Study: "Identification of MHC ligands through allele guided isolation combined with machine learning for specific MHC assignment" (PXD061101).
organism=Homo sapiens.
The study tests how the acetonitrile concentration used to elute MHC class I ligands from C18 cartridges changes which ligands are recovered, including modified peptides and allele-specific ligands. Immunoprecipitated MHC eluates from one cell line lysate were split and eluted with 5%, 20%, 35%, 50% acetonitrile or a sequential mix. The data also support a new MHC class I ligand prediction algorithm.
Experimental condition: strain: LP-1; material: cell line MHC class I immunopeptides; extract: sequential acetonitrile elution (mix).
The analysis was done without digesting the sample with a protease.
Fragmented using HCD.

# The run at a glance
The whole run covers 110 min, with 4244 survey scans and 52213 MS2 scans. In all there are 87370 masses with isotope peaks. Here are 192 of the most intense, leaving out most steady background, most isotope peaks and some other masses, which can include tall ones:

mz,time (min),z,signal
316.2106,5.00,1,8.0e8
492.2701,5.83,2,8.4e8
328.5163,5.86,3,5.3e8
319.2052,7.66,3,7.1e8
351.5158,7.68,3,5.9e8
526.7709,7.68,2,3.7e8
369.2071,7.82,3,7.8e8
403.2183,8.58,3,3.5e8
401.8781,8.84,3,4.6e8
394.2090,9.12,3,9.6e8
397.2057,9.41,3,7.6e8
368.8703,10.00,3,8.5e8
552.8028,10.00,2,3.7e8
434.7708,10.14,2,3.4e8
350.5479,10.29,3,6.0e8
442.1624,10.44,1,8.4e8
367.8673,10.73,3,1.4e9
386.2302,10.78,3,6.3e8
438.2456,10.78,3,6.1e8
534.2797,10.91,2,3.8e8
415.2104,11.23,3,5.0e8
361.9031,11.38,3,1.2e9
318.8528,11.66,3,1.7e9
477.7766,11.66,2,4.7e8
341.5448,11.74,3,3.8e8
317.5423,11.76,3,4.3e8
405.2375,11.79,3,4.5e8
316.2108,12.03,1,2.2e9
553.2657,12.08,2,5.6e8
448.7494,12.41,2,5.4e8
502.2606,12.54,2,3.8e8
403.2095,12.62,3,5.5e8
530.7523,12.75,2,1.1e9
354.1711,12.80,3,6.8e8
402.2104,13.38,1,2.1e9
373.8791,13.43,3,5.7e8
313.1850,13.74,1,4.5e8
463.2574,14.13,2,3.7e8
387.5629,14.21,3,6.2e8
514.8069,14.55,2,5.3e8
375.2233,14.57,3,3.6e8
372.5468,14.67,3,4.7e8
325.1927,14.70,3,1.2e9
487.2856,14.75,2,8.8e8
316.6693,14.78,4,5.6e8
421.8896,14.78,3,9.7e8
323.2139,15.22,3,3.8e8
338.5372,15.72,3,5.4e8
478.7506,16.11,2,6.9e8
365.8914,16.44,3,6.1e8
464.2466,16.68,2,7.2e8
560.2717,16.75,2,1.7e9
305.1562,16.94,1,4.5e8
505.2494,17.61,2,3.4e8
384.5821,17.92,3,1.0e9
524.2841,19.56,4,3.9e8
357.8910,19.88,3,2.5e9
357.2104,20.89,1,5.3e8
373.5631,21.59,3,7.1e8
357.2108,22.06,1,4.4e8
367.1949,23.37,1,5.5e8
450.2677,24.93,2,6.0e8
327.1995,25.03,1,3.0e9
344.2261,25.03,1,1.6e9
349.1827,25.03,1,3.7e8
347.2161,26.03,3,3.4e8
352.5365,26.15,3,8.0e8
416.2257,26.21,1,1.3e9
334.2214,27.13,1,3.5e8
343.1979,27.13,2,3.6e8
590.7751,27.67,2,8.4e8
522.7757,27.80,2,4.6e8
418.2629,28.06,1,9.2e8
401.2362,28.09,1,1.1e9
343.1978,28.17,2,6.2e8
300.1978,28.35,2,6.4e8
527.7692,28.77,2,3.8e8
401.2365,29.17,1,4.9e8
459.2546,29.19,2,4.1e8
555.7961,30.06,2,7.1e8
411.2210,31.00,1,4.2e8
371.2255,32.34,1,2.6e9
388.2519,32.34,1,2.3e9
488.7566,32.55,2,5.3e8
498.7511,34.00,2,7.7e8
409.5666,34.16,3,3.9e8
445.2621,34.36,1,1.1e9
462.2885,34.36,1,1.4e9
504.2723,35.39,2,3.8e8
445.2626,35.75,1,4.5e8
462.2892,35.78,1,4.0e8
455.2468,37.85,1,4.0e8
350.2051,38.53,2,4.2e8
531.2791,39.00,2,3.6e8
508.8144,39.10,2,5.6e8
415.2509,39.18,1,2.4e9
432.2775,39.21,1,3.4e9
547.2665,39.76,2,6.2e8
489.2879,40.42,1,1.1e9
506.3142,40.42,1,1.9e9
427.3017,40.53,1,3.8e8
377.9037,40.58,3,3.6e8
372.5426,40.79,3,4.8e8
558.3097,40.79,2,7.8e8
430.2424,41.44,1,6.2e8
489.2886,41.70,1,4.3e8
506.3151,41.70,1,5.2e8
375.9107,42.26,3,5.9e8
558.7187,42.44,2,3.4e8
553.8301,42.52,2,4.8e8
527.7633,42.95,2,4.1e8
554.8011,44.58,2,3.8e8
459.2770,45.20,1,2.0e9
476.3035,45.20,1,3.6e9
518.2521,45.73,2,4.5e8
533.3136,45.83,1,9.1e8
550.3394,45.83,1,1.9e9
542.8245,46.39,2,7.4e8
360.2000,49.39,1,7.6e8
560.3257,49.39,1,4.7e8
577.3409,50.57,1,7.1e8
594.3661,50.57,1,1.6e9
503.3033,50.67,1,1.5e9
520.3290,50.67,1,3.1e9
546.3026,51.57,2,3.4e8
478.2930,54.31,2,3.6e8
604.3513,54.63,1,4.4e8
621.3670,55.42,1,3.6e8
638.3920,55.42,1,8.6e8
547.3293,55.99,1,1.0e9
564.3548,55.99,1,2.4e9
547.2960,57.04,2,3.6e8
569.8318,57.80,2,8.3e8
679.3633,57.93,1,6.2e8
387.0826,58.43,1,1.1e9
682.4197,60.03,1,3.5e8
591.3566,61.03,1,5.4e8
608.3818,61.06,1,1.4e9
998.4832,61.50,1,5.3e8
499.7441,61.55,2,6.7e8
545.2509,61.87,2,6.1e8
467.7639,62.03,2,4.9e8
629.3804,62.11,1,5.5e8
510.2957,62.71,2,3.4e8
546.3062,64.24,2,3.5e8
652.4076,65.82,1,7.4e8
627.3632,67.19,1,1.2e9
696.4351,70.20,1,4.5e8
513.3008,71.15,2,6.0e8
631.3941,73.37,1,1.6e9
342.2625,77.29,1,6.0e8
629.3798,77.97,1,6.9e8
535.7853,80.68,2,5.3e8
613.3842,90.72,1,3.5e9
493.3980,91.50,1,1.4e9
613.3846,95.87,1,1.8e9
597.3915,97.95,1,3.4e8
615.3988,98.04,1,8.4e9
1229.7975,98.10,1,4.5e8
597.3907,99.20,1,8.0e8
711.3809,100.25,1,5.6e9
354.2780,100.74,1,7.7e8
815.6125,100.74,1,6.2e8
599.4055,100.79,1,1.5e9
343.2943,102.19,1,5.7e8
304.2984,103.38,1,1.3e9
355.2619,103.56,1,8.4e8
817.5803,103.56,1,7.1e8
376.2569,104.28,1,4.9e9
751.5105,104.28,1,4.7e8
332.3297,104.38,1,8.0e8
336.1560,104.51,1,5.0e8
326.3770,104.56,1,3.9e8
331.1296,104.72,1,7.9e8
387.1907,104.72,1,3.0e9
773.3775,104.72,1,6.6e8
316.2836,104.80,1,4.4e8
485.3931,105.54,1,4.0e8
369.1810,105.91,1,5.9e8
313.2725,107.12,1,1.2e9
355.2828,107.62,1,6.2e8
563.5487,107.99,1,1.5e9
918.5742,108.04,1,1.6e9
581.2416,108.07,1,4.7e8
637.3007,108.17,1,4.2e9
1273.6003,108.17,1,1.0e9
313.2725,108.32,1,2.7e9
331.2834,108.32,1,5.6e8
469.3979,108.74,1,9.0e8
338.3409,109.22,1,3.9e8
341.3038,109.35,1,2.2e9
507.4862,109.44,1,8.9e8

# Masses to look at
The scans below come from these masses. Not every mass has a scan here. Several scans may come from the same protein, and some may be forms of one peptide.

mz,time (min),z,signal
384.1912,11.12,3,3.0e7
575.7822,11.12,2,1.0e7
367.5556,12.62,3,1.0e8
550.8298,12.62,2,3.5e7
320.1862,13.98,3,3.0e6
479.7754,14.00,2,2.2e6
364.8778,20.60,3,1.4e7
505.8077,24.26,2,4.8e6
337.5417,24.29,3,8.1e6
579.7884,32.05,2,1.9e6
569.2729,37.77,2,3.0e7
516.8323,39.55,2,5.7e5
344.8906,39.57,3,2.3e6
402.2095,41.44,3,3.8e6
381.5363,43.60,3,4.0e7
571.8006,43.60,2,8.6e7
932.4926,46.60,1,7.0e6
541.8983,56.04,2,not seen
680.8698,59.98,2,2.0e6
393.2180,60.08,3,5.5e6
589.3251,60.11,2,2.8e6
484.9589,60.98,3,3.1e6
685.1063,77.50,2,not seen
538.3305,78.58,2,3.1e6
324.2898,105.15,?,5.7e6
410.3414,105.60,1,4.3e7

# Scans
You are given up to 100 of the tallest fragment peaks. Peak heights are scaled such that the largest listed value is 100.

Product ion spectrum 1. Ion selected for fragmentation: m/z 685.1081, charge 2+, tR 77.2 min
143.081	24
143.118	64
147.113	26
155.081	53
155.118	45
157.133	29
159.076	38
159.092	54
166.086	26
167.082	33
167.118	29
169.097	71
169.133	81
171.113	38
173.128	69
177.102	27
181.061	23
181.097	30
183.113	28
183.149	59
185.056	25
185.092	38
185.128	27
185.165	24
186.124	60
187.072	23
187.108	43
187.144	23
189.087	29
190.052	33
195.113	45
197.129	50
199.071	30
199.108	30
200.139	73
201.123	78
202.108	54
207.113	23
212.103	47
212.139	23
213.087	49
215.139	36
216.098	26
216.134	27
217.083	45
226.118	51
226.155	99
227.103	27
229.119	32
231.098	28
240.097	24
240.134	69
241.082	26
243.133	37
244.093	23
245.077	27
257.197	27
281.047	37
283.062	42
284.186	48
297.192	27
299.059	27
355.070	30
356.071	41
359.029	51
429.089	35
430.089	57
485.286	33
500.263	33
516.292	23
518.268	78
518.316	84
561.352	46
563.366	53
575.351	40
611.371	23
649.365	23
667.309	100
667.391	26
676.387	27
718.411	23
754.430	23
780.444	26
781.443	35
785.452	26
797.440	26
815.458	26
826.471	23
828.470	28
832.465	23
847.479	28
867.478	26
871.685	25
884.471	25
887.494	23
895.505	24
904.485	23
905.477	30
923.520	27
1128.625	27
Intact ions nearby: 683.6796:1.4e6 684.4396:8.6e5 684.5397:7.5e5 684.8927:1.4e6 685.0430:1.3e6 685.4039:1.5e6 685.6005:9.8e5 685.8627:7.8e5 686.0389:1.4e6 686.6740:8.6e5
Fragment ions: none
Candidate peptides: none found

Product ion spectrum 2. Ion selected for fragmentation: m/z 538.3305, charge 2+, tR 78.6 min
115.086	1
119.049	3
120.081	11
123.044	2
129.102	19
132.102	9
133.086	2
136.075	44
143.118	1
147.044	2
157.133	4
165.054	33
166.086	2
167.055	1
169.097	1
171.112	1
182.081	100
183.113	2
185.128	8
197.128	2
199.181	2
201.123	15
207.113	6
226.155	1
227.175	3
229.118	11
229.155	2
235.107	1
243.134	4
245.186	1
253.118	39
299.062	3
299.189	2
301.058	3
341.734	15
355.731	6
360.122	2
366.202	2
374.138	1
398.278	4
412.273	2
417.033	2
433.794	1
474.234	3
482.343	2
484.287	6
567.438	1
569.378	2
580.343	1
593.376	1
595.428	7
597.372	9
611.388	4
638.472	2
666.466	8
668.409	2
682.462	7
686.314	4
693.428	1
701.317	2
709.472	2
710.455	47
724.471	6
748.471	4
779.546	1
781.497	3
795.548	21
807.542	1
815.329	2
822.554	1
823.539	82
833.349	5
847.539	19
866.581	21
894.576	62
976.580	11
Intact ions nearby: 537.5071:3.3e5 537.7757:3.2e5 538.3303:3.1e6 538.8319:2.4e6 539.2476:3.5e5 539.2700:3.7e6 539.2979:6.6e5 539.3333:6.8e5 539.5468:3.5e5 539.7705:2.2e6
Fragment ions: 136.075 Imm-Y, 157.133 int LA-CO, 182.081 y1, 185.128 int LA, 199.181 int LL-CO, 201.123 a2, 227.175 int LL, 229.118 b2, 235.107 y2-H2O, 253.118 y2, 299.189 b5++, 355.731 b6++, 366.202 y3, 412.273 b7++, 482.343 int VRLL, 484.287 b4, 569.378 a5, 580.343 b5-NH3, 597.372 b5, 682.462 a6, 693.428 b6-NH3, 710.455 b6, 748.471 y6, 795.548 a7, 823.539 b7, 847.539 y7, 866.581 a8, 894.576 b8, 976.580 y8
Candidate peptides:
* VEVRLLLAY | 0.99
Source protein: Integrator complex subunit 4 (INTS4, Q96HW7)

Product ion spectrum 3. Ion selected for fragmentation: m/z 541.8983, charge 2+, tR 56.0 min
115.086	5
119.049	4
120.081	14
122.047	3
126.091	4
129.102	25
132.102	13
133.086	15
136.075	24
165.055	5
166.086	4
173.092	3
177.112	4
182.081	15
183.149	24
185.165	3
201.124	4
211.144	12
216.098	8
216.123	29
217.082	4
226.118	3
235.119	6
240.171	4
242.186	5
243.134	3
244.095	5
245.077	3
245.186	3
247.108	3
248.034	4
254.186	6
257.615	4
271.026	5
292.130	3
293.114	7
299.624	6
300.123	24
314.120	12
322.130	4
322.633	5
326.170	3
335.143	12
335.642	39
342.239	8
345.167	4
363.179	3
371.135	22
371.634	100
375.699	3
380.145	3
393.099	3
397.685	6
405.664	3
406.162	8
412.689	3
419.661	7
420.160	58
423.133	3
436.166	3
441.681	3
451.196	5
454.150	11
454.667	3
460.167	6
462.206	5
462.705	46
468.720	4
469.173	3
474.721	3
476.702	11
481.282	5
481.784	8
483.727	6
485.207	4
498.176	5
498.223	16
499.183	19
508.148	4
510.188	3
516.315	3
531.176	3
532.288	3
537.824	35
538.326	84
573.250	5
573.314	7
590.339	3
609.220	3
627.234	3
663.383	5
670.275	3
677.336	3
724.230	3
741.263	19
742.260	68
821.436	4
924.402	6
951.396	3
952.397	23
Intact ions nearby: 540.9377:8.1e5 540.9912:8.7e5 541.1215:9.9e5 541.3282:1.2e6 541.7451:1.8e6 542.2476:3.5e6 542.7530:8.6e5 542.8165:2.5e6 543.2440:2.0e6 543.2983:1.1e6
Fragment ions: none
Candidate peptides: none found

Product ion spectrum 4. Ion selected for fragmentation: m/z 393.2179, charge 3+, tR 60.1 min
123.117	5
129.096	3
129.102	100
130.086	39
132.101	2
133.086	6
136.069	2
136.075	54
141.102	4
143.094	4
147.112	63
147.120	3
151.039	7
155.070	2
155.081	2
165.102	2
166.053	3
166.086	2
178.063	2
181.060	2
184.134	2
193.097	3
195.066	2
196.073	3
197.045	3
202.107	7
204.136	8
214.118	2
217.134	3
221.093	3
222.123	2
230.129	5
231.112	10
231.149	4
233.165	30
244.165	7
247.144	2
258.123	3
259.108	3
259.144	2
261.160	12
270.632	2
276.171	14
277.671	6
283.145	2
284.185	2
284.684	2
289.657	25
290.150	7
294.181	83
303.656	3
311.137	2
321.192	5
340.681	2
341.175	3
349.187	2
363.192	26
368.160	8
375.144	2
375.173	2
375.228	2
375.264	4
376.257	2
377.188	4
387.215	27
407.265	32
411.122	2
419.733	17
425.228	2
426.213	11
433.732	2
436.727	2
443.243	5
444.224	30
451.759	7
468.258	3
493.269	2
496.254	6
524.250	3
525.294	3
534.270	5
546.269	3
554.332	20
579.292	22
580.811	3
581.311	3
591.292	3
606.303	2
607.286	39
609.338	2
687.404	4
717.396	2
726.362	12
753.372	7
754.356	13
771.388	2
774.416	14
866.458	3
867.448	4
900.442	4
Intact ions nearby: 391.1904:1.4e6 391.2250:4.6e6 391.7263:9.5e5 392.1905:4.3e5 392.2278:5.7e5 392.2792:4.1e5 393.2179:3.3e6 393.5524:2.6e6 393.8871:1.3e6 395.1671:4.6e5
Fragment ions: 129.102 y1-H2O, 130.086 y1-NH3, 136.075 Imm-Y, 147.112 y1, 193.097 int GY-CO, 204.136 y3++, 221.093 int GY, 222.123 b4-H2O++, 233.165 int FI-CO, 258.123 b2-H2O, 259.108 b2-NH3, 261.160 int FI, 276.171 y2-H2O, 277.671 y4++, 283.145 int YF-CO, 294.181 y2, 303.656 b5-H2O++, 311.137 int YF, 349.187 int KGY, 368.160 int GYF, 377.188 b6-H2O++, 387.215 precursor-H2O+++, 407.265 y3, 433.732 b7-H2O++, 443.243 b4-H2O, 444.224 b4-NH3, 451.759 y7++, 496.254 int FKGY, 525.294 y8++, 554.332 y4, 606.303 b5-H2O, 607.286 b5-NH3, 717.396 y5, 753.372 b6-H2O, 754.356 b6-NH3, 771.388 b6, 774.416 y6, 866.458 b7-H2O
Candidate peptides:
* QFKGYFIFK | 0.99
Source protein: Serine/threonine-protein phosphatase 4 regulatory subunit 2 (PPP4R2, Q9NY27)

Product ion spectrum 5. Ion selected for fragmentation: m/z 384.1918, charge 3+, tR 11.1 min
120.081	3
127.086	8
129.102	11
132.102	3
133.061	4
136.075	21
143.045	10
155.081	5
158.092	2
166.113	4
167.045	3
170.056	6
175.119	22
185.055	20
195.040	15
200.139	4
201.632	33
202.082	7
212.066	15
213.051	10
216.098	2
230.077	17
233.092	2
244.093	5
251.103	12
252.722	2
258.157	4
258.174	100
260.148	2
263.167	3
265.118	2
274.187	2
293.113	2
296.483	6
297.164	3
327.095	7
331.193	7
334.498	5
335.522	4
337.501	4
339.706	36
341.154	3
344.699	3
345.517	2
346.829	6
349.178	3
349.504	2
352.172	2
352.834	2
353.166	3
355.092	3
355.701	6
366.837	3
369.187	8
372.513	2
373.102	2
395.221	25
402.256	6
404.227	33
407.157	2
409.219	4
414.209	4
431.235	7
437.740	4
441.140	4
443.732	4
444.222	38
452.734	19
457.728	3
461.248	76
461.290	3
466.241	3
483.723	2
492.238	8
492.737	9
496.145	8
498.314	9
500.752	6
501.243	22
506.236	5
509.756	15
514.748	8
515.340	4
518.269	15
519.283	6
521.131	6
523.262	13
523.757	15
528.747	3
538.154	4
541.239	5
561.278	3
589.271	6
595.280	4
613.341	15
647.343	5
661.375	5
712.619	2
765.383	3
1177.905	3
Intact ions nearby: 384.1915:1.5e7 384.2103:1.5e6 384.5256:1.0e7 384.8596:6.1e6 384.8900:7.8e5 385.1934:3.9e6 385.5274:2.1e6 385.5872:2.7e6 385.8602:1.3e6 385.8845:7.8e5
Fragment ions: 136.075 Imm-Y, 158.092 y1-NH3, 166.113 y2++, 175.119 y1, 201.632 y3++, 202.082 a2, 212.066 b2-H2O, 213.051 b2-NH3, 216.098 int NE-CO, 230.077 b2, 244.093 int NE, 258.174 y4++, 265.118 int EY-CO, 293.113 int EY, 327.095 b3-NH3, 331.193 y5-NH3++, 339.706 y5++, 395.221 y6-H2O++, 402.256 y3, 404.227 y6++, 407.157 int NEY, 452.734 y7-NH3++, 461.248 y7++, 498.314 y4-NH3, 509.756 y8-NH3++, 515.340 y4, 518.269 y8++, 661.375 y5-NH3
Candidate peptides:
* DNNEYIARR | 0.99
Source protein: RING finger protein 145 (RNF145, Q96MT1)

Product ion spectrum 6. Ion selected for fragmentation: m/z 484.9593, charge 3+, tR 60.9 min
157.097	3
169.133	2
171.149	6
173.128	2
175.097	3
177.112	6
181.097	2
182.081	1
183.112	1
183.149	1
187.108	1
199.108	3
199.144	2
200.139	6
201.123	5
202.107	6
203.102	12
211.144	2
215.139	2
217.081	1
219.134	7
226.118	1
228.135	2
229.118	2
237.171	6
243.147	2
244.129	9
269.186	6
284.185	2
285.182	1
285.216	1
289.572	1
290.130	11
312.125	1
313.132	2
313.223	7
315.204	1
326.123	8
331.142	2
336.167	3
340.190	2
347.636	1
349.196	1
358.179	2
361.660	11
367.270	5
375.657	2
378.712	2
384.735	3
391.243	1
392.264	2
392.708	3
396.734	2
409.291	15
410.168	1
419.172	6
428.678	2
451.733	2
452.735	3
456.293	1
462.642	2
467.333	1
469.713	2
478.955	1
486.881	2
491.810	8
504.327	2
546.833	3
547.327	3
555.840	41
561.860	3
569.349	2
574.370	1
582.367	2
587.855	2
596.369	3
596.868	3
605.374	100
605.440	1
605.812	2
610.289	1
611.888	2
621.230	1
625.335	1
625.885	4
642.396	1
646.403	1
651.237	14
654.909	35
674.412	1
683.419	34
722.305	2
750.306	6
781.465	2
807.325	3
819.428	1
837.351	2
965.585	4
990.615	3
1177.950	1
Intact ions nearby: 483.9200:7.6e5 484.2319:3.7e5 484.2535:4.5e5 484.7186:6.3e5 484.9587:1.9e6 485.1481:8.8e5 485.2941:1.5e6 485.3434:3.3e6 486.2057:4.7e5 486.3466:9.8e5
Fragment ions: 157.097 int GV, 171.149 int VV-CO, 183.149 int LP-CO, 199.144 int VV, 200.139 int VQ-CO, 203.102 y2, 211.144 int LP, 226.118 b3-H2O, 228.135 int VQ, 244.129 b3, 284.185 y5-H2O++, 456.293 y8++, 478.955 precursor-H2O+++, 491.810 y9++, 546.833 y10-H2O++, 547.327 y10-NH3++, 555.840 y10++, 569.349 b11++, 596.369 y11-H2O++, 596.868 y11-H2O++ isotope, 605.374 y11++, 625.885 b12++, 642.396 y6, 654.909 y12++, 674.412 b13++, 683.419 y13++, 781.465 y7-NH3, 965.585 y9-NH3
Candidate peptides:
* SGVVQALRGRLLPS | 0.99
Source protein: Low-density lipoprotein receptor-related protein 10 (LRP10, Q7Z4F1)

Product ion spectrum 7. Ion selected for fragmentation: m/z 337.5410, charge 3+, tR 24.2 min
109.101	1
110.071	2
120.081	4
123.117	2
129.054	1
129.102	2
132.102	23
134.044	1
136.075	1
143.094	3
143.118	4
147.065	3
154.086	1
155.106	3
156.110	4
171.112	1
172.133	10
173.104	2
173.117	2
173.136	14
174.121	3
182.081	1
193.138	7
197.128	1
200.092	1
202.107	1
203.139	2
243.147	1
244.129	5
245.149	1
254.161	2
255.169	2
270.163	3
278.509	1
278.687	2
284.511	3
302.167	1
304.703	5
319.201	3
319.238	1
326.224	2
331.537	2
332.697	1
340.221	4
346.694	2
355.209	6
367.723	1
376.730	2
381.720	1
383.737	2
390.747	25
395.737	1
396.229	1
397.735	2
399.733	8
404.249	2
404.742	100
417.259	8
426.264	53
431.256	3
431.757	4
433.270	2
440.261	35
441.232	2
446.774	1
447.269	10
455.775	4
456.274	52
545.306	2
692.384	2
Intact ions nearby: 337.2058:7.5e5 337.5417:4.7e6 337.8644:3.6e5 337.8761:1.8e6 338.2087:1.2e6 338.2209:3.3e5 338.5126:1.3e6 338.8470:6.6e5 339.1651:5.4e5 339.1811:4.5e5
Fragment ions: 132.102 y1, 197.128 b2, 203.139 y2, 254.161 int PR, 304.703 b5++, 331.537 precursor-H2O+++, 340.221 b6++, 395.737 b7-H2O++, 396.229 b7-NH3++, 404.742 b7++, 431.256 b8-H2O++, 440.261 b8++, 447.269 y8-H2O++, 456.274 y8++
Candidate peptides:
* VPRVRAEAL | 0.99
Source protein: Phosphoinositide 3-kinase regulatory subunit 4 (PIK3R4, Q99570)

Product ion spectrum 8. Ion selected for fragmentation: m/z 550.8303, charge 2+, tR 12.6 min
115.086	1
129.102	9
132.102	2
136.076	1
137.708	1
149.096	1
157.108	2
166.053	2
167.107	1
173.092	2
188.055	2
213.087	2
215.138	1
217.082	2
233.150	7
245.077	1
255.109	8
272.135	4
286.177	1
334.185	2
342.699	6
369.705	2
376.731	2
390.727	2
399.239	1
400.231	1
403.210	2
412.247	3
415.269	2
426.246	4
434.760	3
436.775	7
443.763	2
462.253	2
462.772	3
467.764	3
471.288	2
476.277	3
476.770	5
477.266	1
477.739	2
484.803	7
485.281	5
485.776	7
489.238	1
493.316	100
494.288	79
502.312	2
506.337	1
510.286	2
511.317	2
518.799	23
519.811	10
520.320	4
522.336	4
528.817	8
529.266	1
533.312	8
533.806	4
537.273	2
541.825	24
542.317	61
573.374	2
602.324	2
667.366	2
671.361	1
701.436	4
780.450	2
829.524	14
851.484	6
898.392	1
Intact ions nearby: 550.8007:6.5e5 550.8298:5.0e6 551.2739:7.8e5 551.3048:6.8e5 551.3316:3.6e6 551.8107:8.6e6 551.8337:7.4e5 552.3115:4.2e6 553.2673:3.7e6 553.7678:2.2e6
Fragment ions: 132.102 y1, 173.092 int AT, 215.138 y2-H2O, 233.150 y2, 255.109 b2-NH3, 272.135 b2, 286.177 y3-H2O, 334.185 b5-NH3++, 342.699 b5++, 390.727 b6-NH3++, 399.239 b6++, 400.231 b3, 415.269 y7++, 426.246 b7-NH3++, 434.760 b7++, 476.277 b8-H2O++, 476.770 b8-NH3++, 484.803 y8-NH3++, 485.281 b8++, 493.316 y8++, 510.286 b4-H2O, 541.825 precursor-H2O++, 542.317 precursor-NH3++, 573.374 y5, 667.366 b5-NH3, 701.436 y6, 780.450 b6-NH3, 829.524 y7, 851.484 b7-NH3
Candidate peptides:
* DRKQRLATL | 0.99
Source protein: DNA repair protein RAD51 homolog 3 (RAD51C, O43502)

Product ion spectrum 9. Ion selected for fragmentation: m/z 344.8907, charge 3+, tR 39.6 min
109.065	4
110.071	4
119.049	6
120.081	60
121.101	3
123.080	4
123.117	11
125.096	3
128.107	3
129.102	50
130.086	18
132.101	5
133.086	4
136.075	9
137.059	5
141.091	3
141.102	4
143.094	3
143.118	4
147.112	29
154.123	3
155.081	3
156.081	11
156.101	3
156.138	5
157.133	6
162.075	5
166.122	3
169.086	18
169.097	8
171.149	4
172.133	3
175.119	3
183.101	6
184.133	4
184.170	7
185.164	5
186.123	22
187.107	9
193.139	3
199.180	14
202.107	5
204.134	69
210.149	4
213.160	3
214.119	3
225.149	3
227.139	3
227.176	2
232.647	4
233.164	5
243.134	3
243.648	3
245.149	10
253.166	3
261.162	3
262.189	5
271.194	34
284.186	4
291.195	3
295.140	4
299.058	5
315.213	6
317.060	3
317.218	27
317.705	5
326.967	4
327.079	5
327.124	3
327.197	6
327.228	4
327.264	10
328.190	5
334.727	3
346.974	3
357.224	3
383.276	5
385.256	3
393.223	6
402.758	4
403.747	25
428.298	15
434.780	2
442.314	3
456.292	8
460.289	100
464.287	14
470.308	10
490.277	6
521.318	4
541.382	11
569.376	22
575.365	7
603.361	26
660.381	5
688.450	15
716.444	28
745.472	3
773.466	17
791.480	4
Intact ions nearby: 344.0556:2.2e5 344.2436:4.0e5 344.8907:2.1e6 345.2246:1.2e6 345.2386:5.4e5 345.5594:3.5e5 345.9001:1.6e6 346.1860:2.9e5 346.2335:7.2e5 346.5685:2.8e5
Fragment ions: 120.081 Imm-F, 129.102 y1-H2O, 130.086 y1-NH3, 147.112 y1, 186.123 y2-H2O, 187.107 y2-NH3, 199.180 a2, 204.134 y2, 227.176 b2, 232.647 y4++, 233.164 int FL-CO, 261.162 int FL, 317.218 y3, 357.224 int IRS, 383.276 b3, 403.747 y7++, 442.314 a4, 456.292 int IRSV, 460.289 y8++, 464.287 y4, 470.308 b4, 490.277 int RSVF, 541.382 a5, 569.376 b5, 688.450 a6, 716.444 b6
Candidate peptides:
* IIRSVFLGK | 0.99
Source protein: 6-phosphogluconate dehydrogenase, decarboxylating (PGD, P52209)

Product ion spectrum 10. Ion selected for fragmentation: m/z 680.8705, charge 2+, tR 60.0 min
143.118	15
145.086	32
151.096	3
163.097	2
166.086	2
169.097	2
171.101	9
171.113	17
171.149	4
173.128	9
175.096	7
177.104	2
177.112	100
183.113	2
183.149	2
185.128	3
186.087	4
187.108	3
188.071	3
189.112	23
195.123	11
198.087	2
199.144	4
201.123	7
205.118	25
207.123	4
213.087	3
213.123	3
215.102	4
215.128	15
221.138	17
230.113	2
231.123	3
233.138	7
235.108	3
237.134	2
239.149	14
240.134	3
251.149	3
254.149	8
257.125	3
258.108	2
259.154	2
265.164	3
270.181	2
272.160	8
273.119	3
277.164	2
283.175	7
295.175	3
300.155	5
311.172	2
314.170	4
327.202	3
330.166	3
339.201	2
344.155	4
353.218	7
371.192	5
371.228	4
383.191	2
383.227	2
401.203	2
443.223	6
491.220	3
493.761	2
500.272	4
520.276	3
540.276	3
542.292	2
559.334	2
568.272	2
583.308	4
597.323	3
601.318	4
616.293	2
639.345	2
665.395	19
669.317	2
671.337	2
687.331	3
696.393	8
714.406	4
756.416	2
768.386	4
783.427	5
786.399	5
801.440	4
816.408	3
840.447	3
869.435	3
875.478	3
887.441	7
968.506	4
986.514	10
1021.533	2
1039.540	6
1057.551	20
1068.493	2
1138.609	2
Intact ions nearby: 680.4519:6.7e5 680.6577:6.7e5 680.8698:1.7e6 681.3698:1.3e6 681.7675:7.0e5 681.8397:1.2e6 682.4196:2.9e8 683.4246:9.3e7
Fragment ions: 143.118 a2, 171.113 b2, 187.108 y2-H2O, 205.118 y2, 254.149 b3-H2O, 257.125 int GQA, 270.181 int AVV, 272.160 b3, 273.119 int SGQ, 330.166 int TVE, 344.155 int SGQA, 353.218 b4-H2O, 371.228 b4, 500.272 b5, 542.292 y6-H2O, 583.308 b6-H2O, 601.318 b6, 696.393 b7-H2O, 714.406 b7, 783.427 b8-H2O, 801.440 b8, 840.447 b9-H2O, 968.506 b10-H2O, 986.514 b10, 1039.540 b11-H2O, 1057.551 b11, 1138.609 b12-H2O
Candidate peptides:
* AVTVETLSGQAVVS | 0.99
Source protein: Low-density lipoprotein receptor-related protein 10 (LRP10, Q7Z4F1)

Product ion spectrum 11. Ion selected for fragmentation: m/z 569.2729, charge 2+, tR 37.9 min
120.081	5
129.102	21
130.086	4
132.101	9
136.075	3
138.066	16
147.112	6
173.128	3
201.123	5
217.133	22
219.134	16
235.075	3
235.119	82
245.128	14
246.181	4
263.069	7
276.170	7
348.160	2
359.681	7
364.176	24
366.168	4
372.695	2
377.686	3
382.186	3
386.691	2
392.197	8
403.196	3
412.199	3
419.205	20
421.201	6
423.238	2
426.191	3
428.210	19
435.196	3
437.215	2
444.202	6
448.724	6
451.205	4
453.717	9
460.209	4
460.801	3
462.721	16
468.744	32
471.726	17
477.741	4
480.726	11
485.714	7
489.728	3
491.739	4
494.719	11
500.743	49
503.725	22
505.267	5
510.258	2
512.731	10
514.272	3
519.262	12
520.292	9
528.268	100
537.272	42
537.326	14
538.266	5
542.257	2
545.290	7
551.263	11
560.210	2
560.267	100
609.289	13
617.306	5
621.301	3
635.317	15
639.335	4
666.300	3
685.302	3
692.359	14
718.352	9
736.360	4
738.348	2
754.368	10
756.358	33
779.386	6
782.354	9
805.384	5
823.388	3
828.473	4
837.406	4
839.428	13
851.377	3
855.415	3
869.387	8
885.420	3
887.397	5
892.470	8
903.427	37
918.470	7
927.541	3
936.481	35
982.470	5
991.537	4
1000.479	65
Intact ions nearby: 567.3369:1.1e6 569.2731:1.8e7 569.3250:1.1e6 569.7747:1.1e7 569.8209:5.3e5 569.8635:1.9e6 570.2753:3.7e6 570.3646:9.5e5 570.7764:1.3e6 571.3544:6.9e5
Fragment ions: 120.081 Imm-F, 132.101 y1, 201.123 y2-H2O, 217.133 int PF-CO, 219.134 y2, 235.075 int M(+15.99)S, 235.119 b2, 245.128 int PF, 263.069 int DM(+15.99), 276.170 int FK, 348.160 y3-H2O, 364.176 b3-H2O, 366.168 y3, 377.686 b6-H2O++, 382.186 b3, 386.691 b6++, 392.197 int PFF, 423.238 int FFK, 451.205 b7-H2O++, 460.209 b7++, 468.744 y8-CH4SO++, 491.739 y8-H2O++, 494.719 b8-H2O++, 500.743 y8++, 503.725 b8++, 520.292 int PFFK, 537.272 precursor-CH4SO++, 538.266 int FFKD, 545.290 y5-CH4SO, 560.267 precursor-H2O++, 609.289 y5, 635.317 int PFFKD, 639.335 b5-H2O, 692.359 y6-CH4SO, 738.348 y6-H2O, 754.368 b6-H2O, 756.358 y6, 782.354 int PFFKDM(+15.99), 839.428 y7-CH4SO, 855.415 b7-CH4SO, 885.420 y7-H2O, 903.427 y7, 936.481 y8-CH4SO, 982.470 y8-H2O, 1000.479 y8
Candidate peptides:
* HPFFKDM(+15.99)SL | 0.99
Source protein: Cell division cycle 7-related protein kinase (CDC7, O00311)

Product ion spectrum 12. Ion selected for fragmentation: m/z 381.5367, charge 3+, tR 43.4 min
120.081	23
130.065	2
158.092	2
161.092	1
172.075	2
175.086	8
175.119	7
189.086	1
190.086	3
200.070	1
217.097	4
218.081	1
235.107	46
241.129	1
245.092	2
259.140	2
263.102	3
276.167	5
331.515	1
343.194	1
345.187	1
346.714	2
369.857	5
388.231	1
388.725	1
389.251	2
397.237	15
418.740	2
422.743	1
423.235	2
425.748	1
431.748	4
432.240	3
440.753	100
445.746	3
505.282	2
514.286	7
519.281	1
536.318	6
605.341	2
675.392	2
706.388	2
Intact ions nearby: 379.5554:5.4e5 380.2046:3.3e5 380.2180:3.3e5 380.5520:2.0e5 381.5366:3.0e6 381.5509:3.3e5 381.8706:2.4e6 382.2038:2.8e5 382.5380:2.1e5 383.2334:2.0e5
Fragment ions: 120.081 Imm-F, 158.092 y1-NH3, 161.092 int ST-CO, 175.119 y1, 189.086 int ST, 235.107 a2, 245.092 b2-H2O, 259.140 y2-NH3, 263.102 b2, 276.167 y2, 343.194 y8+++, 345.187 int STR, 346.714 y5++, 388.231 y6-H2O++, 388.725 y6-NH3++, 389.251 y3, 397.237 y6++, 431.748 y7-H2O++, 432.240 y7-NH3++, 440.753 y7++, 505.282 y8-H2O++, 514.286 y8++, 536.318 y4, 675.392 y5-NH3
Candidate peptides:
* DFSTRFITR | 0.99
Source protein: WD repeat-containing protein 18 (WDR18, Q9BV38)

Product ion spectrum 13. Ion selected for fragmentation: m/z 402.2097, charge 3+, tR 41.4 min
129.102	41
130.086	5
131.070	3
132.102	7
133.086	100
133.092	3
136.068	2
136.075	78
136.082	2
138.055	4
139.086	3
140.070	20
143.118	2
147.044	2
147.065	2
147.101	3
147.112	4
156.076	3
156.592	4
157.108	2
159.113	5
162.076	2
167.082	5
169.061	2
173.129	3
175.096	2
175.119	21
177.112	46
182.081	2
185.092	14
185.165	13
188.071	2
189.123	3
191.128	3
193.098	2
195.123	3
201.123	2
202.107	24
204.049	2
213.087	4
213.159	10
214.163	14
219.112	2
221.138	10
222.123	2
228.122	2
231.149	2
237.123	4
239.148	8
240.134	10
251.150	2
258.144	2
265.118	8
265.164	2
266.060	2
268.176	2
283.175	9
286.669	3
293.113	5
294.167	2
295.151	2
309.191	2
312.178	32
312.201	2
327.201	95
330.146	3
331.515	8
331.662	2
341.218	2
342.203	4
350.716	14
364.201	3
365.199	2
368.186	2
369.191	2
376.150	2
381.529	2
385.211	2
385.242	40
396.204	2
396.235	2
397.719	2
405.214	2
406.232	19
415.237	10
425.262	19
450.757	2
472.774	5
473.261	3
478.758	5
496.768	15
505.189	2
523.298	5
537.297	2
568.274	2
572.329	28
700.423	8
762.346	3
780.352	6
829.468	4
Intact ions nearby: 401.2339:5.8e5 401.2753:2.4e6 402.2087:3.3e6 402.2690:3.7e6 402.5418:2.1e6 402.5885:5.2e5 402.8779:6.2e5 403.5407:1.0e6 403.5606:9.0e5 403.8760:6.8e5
Fragment ions: 136.075 Imm-Y, 156.592 y2++, 157.108 y1-H2O, 175.119 y1, 185.092 a2, 213.087 b2, 286.669 y4++, 294.167 y2-H2O, 295.151 y2-NH3, 312.178 y2, 331.515 y7+++, 342.203 y5-NH3++, 350.716 y5++, 365.199 y8+++, 376.150 b3, 396.204 precursor-H2O+++, 405.214 int EKF, 406.232 y6-H2O++, 415.237 y6++, 425.262 y3, 496.768 y7++, 505.189 b4, 568.274 int YEKF, 572.329 y4, 700.423 y5, 762.346 b6-H2O, 780.352 b6, 829.468 y6
Candidate peptides:
* (-17.03)-QTYEKFLHR | 0.99
Source protein: Unconventional myosin-Id (MYO1D, O94832)

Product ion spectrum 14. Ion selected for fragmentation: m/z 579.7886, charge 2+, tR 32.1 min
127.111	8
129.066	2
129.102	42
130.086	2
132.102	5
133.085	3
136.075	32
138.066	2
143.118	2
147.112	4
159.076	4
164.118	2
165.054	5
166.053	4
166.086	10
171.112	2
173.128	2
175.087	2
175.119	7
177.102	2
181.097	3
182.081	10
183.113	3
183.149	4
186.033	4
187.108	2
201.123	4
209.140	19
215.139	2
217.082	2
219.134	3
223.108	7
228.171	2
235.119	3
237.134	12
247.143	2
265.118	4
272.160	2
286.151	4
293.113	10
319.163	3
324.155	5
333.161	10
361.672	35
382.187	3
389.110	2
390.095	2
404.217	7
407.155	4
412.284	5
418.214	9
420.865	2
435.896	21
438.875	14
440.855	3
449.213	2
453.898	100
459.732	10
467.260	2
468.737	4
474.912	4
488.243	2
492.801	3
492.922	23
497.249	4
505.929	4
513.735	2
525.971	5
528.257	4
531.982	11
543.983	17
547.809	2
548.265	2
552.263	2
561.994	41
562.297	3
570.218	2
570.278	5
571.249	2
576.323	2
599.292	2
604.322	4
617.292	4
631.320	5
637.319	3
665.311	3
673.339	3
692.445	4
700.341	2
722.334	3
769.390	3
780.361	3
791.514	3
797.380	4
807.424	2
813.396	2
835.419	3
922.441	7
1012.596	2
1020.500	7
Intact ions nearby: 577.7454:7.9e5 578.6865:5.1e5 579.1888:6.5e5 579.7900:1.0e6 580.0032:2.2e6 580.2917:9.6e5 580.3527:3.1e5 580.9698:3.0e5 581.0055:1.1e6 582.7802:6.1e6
Fragment ions: 136.075 Imm-Y, 166.086 y1, 209.140 a2, 223.108 y2, 237.134 b2, 272.160 int GLT, 324.155 y3, 333.161 b5++, 361.672 b6++, 382.187 b3-H2O, 418.214 b7++, 459.732 b8-H2O++, 468.737 b8++, 488.243 b9-H2O++, 497.249 b9++, 528.257 b4, 631.320 y6, 637.319 a5, 665.311 b5, 722.334 b6, 807.424 a7, 835.419 b7, 922.441 y8
Candidate peptides:
* HVYQHGLTGF | 0.99
Source protein: Bcl-2 homologous antagonist/killer (BAK1, Q16611)

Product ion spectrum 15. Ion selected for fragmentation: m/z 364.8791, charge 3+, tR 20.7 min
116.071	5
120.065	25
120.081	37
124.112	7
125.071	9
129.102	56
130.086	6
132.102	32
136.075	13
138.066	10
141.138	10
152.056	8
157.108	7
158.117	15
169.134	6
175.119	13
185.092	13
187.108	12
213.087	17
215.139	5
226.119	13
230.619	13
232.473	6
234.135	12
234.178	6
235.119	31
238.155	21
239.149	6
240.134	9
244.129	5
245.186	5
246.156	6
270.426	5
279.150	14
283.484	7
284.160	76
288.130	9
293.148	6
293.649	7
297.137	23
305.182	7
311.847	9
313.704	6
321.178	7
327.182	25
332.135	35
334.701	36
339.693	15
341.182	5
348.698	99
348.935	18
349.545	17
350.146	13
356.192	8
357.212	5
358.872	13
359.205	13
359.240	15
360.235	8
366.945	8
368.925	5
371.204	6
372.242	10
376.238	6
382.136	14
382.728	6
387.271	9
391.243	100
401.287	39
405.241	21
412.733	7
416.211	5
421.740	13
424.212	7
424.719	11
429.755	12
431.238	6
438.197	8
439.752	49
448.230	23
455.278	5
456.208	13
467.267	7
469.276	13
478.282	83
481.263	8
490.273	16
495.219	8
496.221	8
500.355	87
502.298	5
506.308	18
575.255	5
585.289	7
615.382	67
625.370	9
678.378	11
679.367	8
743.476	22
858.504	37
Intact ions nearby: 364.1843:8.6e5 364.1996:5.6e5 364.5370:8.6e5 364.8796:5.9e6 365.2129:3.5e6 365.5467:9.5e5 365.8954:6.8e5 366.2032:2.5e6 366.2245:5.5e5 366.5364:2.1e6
Fragment ions: 132.102 y1, 230.619 b4-H2O++, 235.119 b2, 245.186 y2, 288.130 b5-H2O++, 297.137 b5++, 332.135 b3-H2O, 341.182 int PDK, 350.146 b3, 358.872 precursor-H2O+++, 359.205 precursor-H2O+++ isotope, 371.204 int DVR, 372.242 y6++, 401.287 y3, 416.211 b7-NH3++, 424.719 b7++, 429.755 y7++, 456.208 int PDKD, 469.276 y8-H2O++, 478.282 y8++, 481.263 b8++, 500.355 y4, 575.255 b5-H2O, 615.382 y5, 743.476 y6, 858.504 y7
Candidate peptides:
* HPDKDVRLL | 0.90
Source protein: Sister chromatid cohesion protein PDS5 homolog B (PDS5B, Q9NTI5)

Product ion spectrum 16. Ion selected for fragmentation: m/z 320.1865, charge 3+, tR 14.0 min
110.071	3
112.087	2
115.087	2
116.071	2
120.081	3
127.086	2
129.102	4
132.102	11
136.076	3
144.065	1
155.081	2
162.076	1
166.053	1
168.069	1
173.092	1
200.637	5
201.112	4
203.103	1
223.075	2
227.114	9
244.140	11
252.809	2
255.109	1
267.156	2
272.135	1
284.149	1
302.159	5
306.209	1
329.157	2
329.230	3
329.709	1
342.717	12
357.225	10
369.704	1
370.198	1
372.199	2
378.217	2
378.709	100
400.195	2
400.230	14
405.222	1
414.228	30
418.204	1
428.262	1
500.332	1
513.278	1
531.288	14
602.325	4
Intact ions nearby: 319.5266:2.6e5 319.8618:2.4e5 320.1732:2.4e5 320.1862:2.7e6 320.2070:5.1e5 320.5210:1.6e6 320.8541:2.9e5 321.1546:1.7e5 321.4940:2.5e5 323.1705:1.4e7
Fragment ions: 112.087 Imm-R-NH3, 132.102 y1, 227.114 b2-NH3, 244.140 b2, 272.135 int RD, 329.157 int GRD, 329.230 a3, 357.225 b3, 369.704 b7-H2O++, 370.198 b7-NH3++, 378.709 b7++, 400.195 int AGRD, 405.222 b8-H2O++, 414.228 b8++, 428.262 b4, 513.278 y5-H2O, 531.288 y5, 602.325 y6
Candidate peptides:
* SRLAGRDAL | 0.99
Source protein: Myotubularin-related protein 5 (SBF1, O95248)

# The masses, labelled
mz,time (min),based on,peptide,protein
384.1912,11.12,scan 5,DNNEYIARR,RNF145
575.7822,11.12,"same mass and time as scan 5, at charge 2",DNNEYIARR,RNF145
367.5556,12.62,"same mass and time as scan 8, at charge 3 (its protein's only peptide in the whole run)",DRKQRLATL,RAD51C (rests on one peptide)
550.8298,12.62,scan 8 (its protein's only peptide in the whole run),DRKQRLATL,RAD51C (rests on one peptide)
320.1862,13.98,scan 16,SRLAGRDAL,SBF1
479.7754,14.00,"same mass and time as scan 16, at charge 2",SRLAGRDAL,SBF1
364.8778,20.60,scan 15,HPDKDVRLL,PDS5B
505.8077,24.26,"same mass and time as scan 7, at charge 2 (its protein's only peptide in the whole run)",VPRVRAEAL,PIK3R4 (rests on one peptide)
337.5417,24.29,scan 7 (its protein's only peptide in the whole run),VPRVRAEAL,PIK3R4 (rests on one peptide)
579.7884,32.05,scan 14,HVYQHGLTGF,BAK1
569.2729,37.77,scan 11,HPFFKDM(+15.99)SL,CDC7
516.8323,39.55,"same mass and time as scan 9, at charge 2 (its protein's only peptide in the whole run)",IIRSVFLGK,PGD (rests on one peptide)
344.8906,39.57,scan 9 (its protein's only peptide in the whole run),IIRSVFLGK,PGD (rests on one peptide)
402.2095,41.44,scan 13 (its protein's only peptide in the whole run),(-17.03)-QTYEKFLHR,MYO1D (rests on one peptide)
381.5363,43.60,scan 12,DFSTRFITR,WDR18
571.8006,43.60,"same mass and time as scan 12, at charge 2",DFSTRFITR,WDR18
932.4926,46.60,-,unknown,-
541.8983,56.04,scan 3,unknown,-
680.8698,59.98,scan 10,AVTVETLSGQAVVS,LRP10
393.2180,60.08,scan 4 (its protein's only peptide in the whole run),QFKGYFIFK,PPP4R2 (rests on one peptide)
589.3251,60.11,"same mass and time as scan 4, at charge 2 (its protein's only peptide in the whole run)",QFKGYFIFK,PPP4R2 (rests on one peptide)
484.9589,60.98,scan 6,SGVVQALRGRLLPS,LRP10
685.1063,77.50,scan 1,unknown,-
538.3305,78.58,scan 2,VEVRLLLAY,INTS4
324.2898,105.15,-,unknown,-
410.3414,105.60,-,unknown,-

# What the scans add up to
- Scans 6 and 10: 2 peptides of Low-density lipoprotein receptor-related protein 10 (LRP10, Q7Z4F1). These scans cover residues 273-286 and 652-665 of its 713 residues.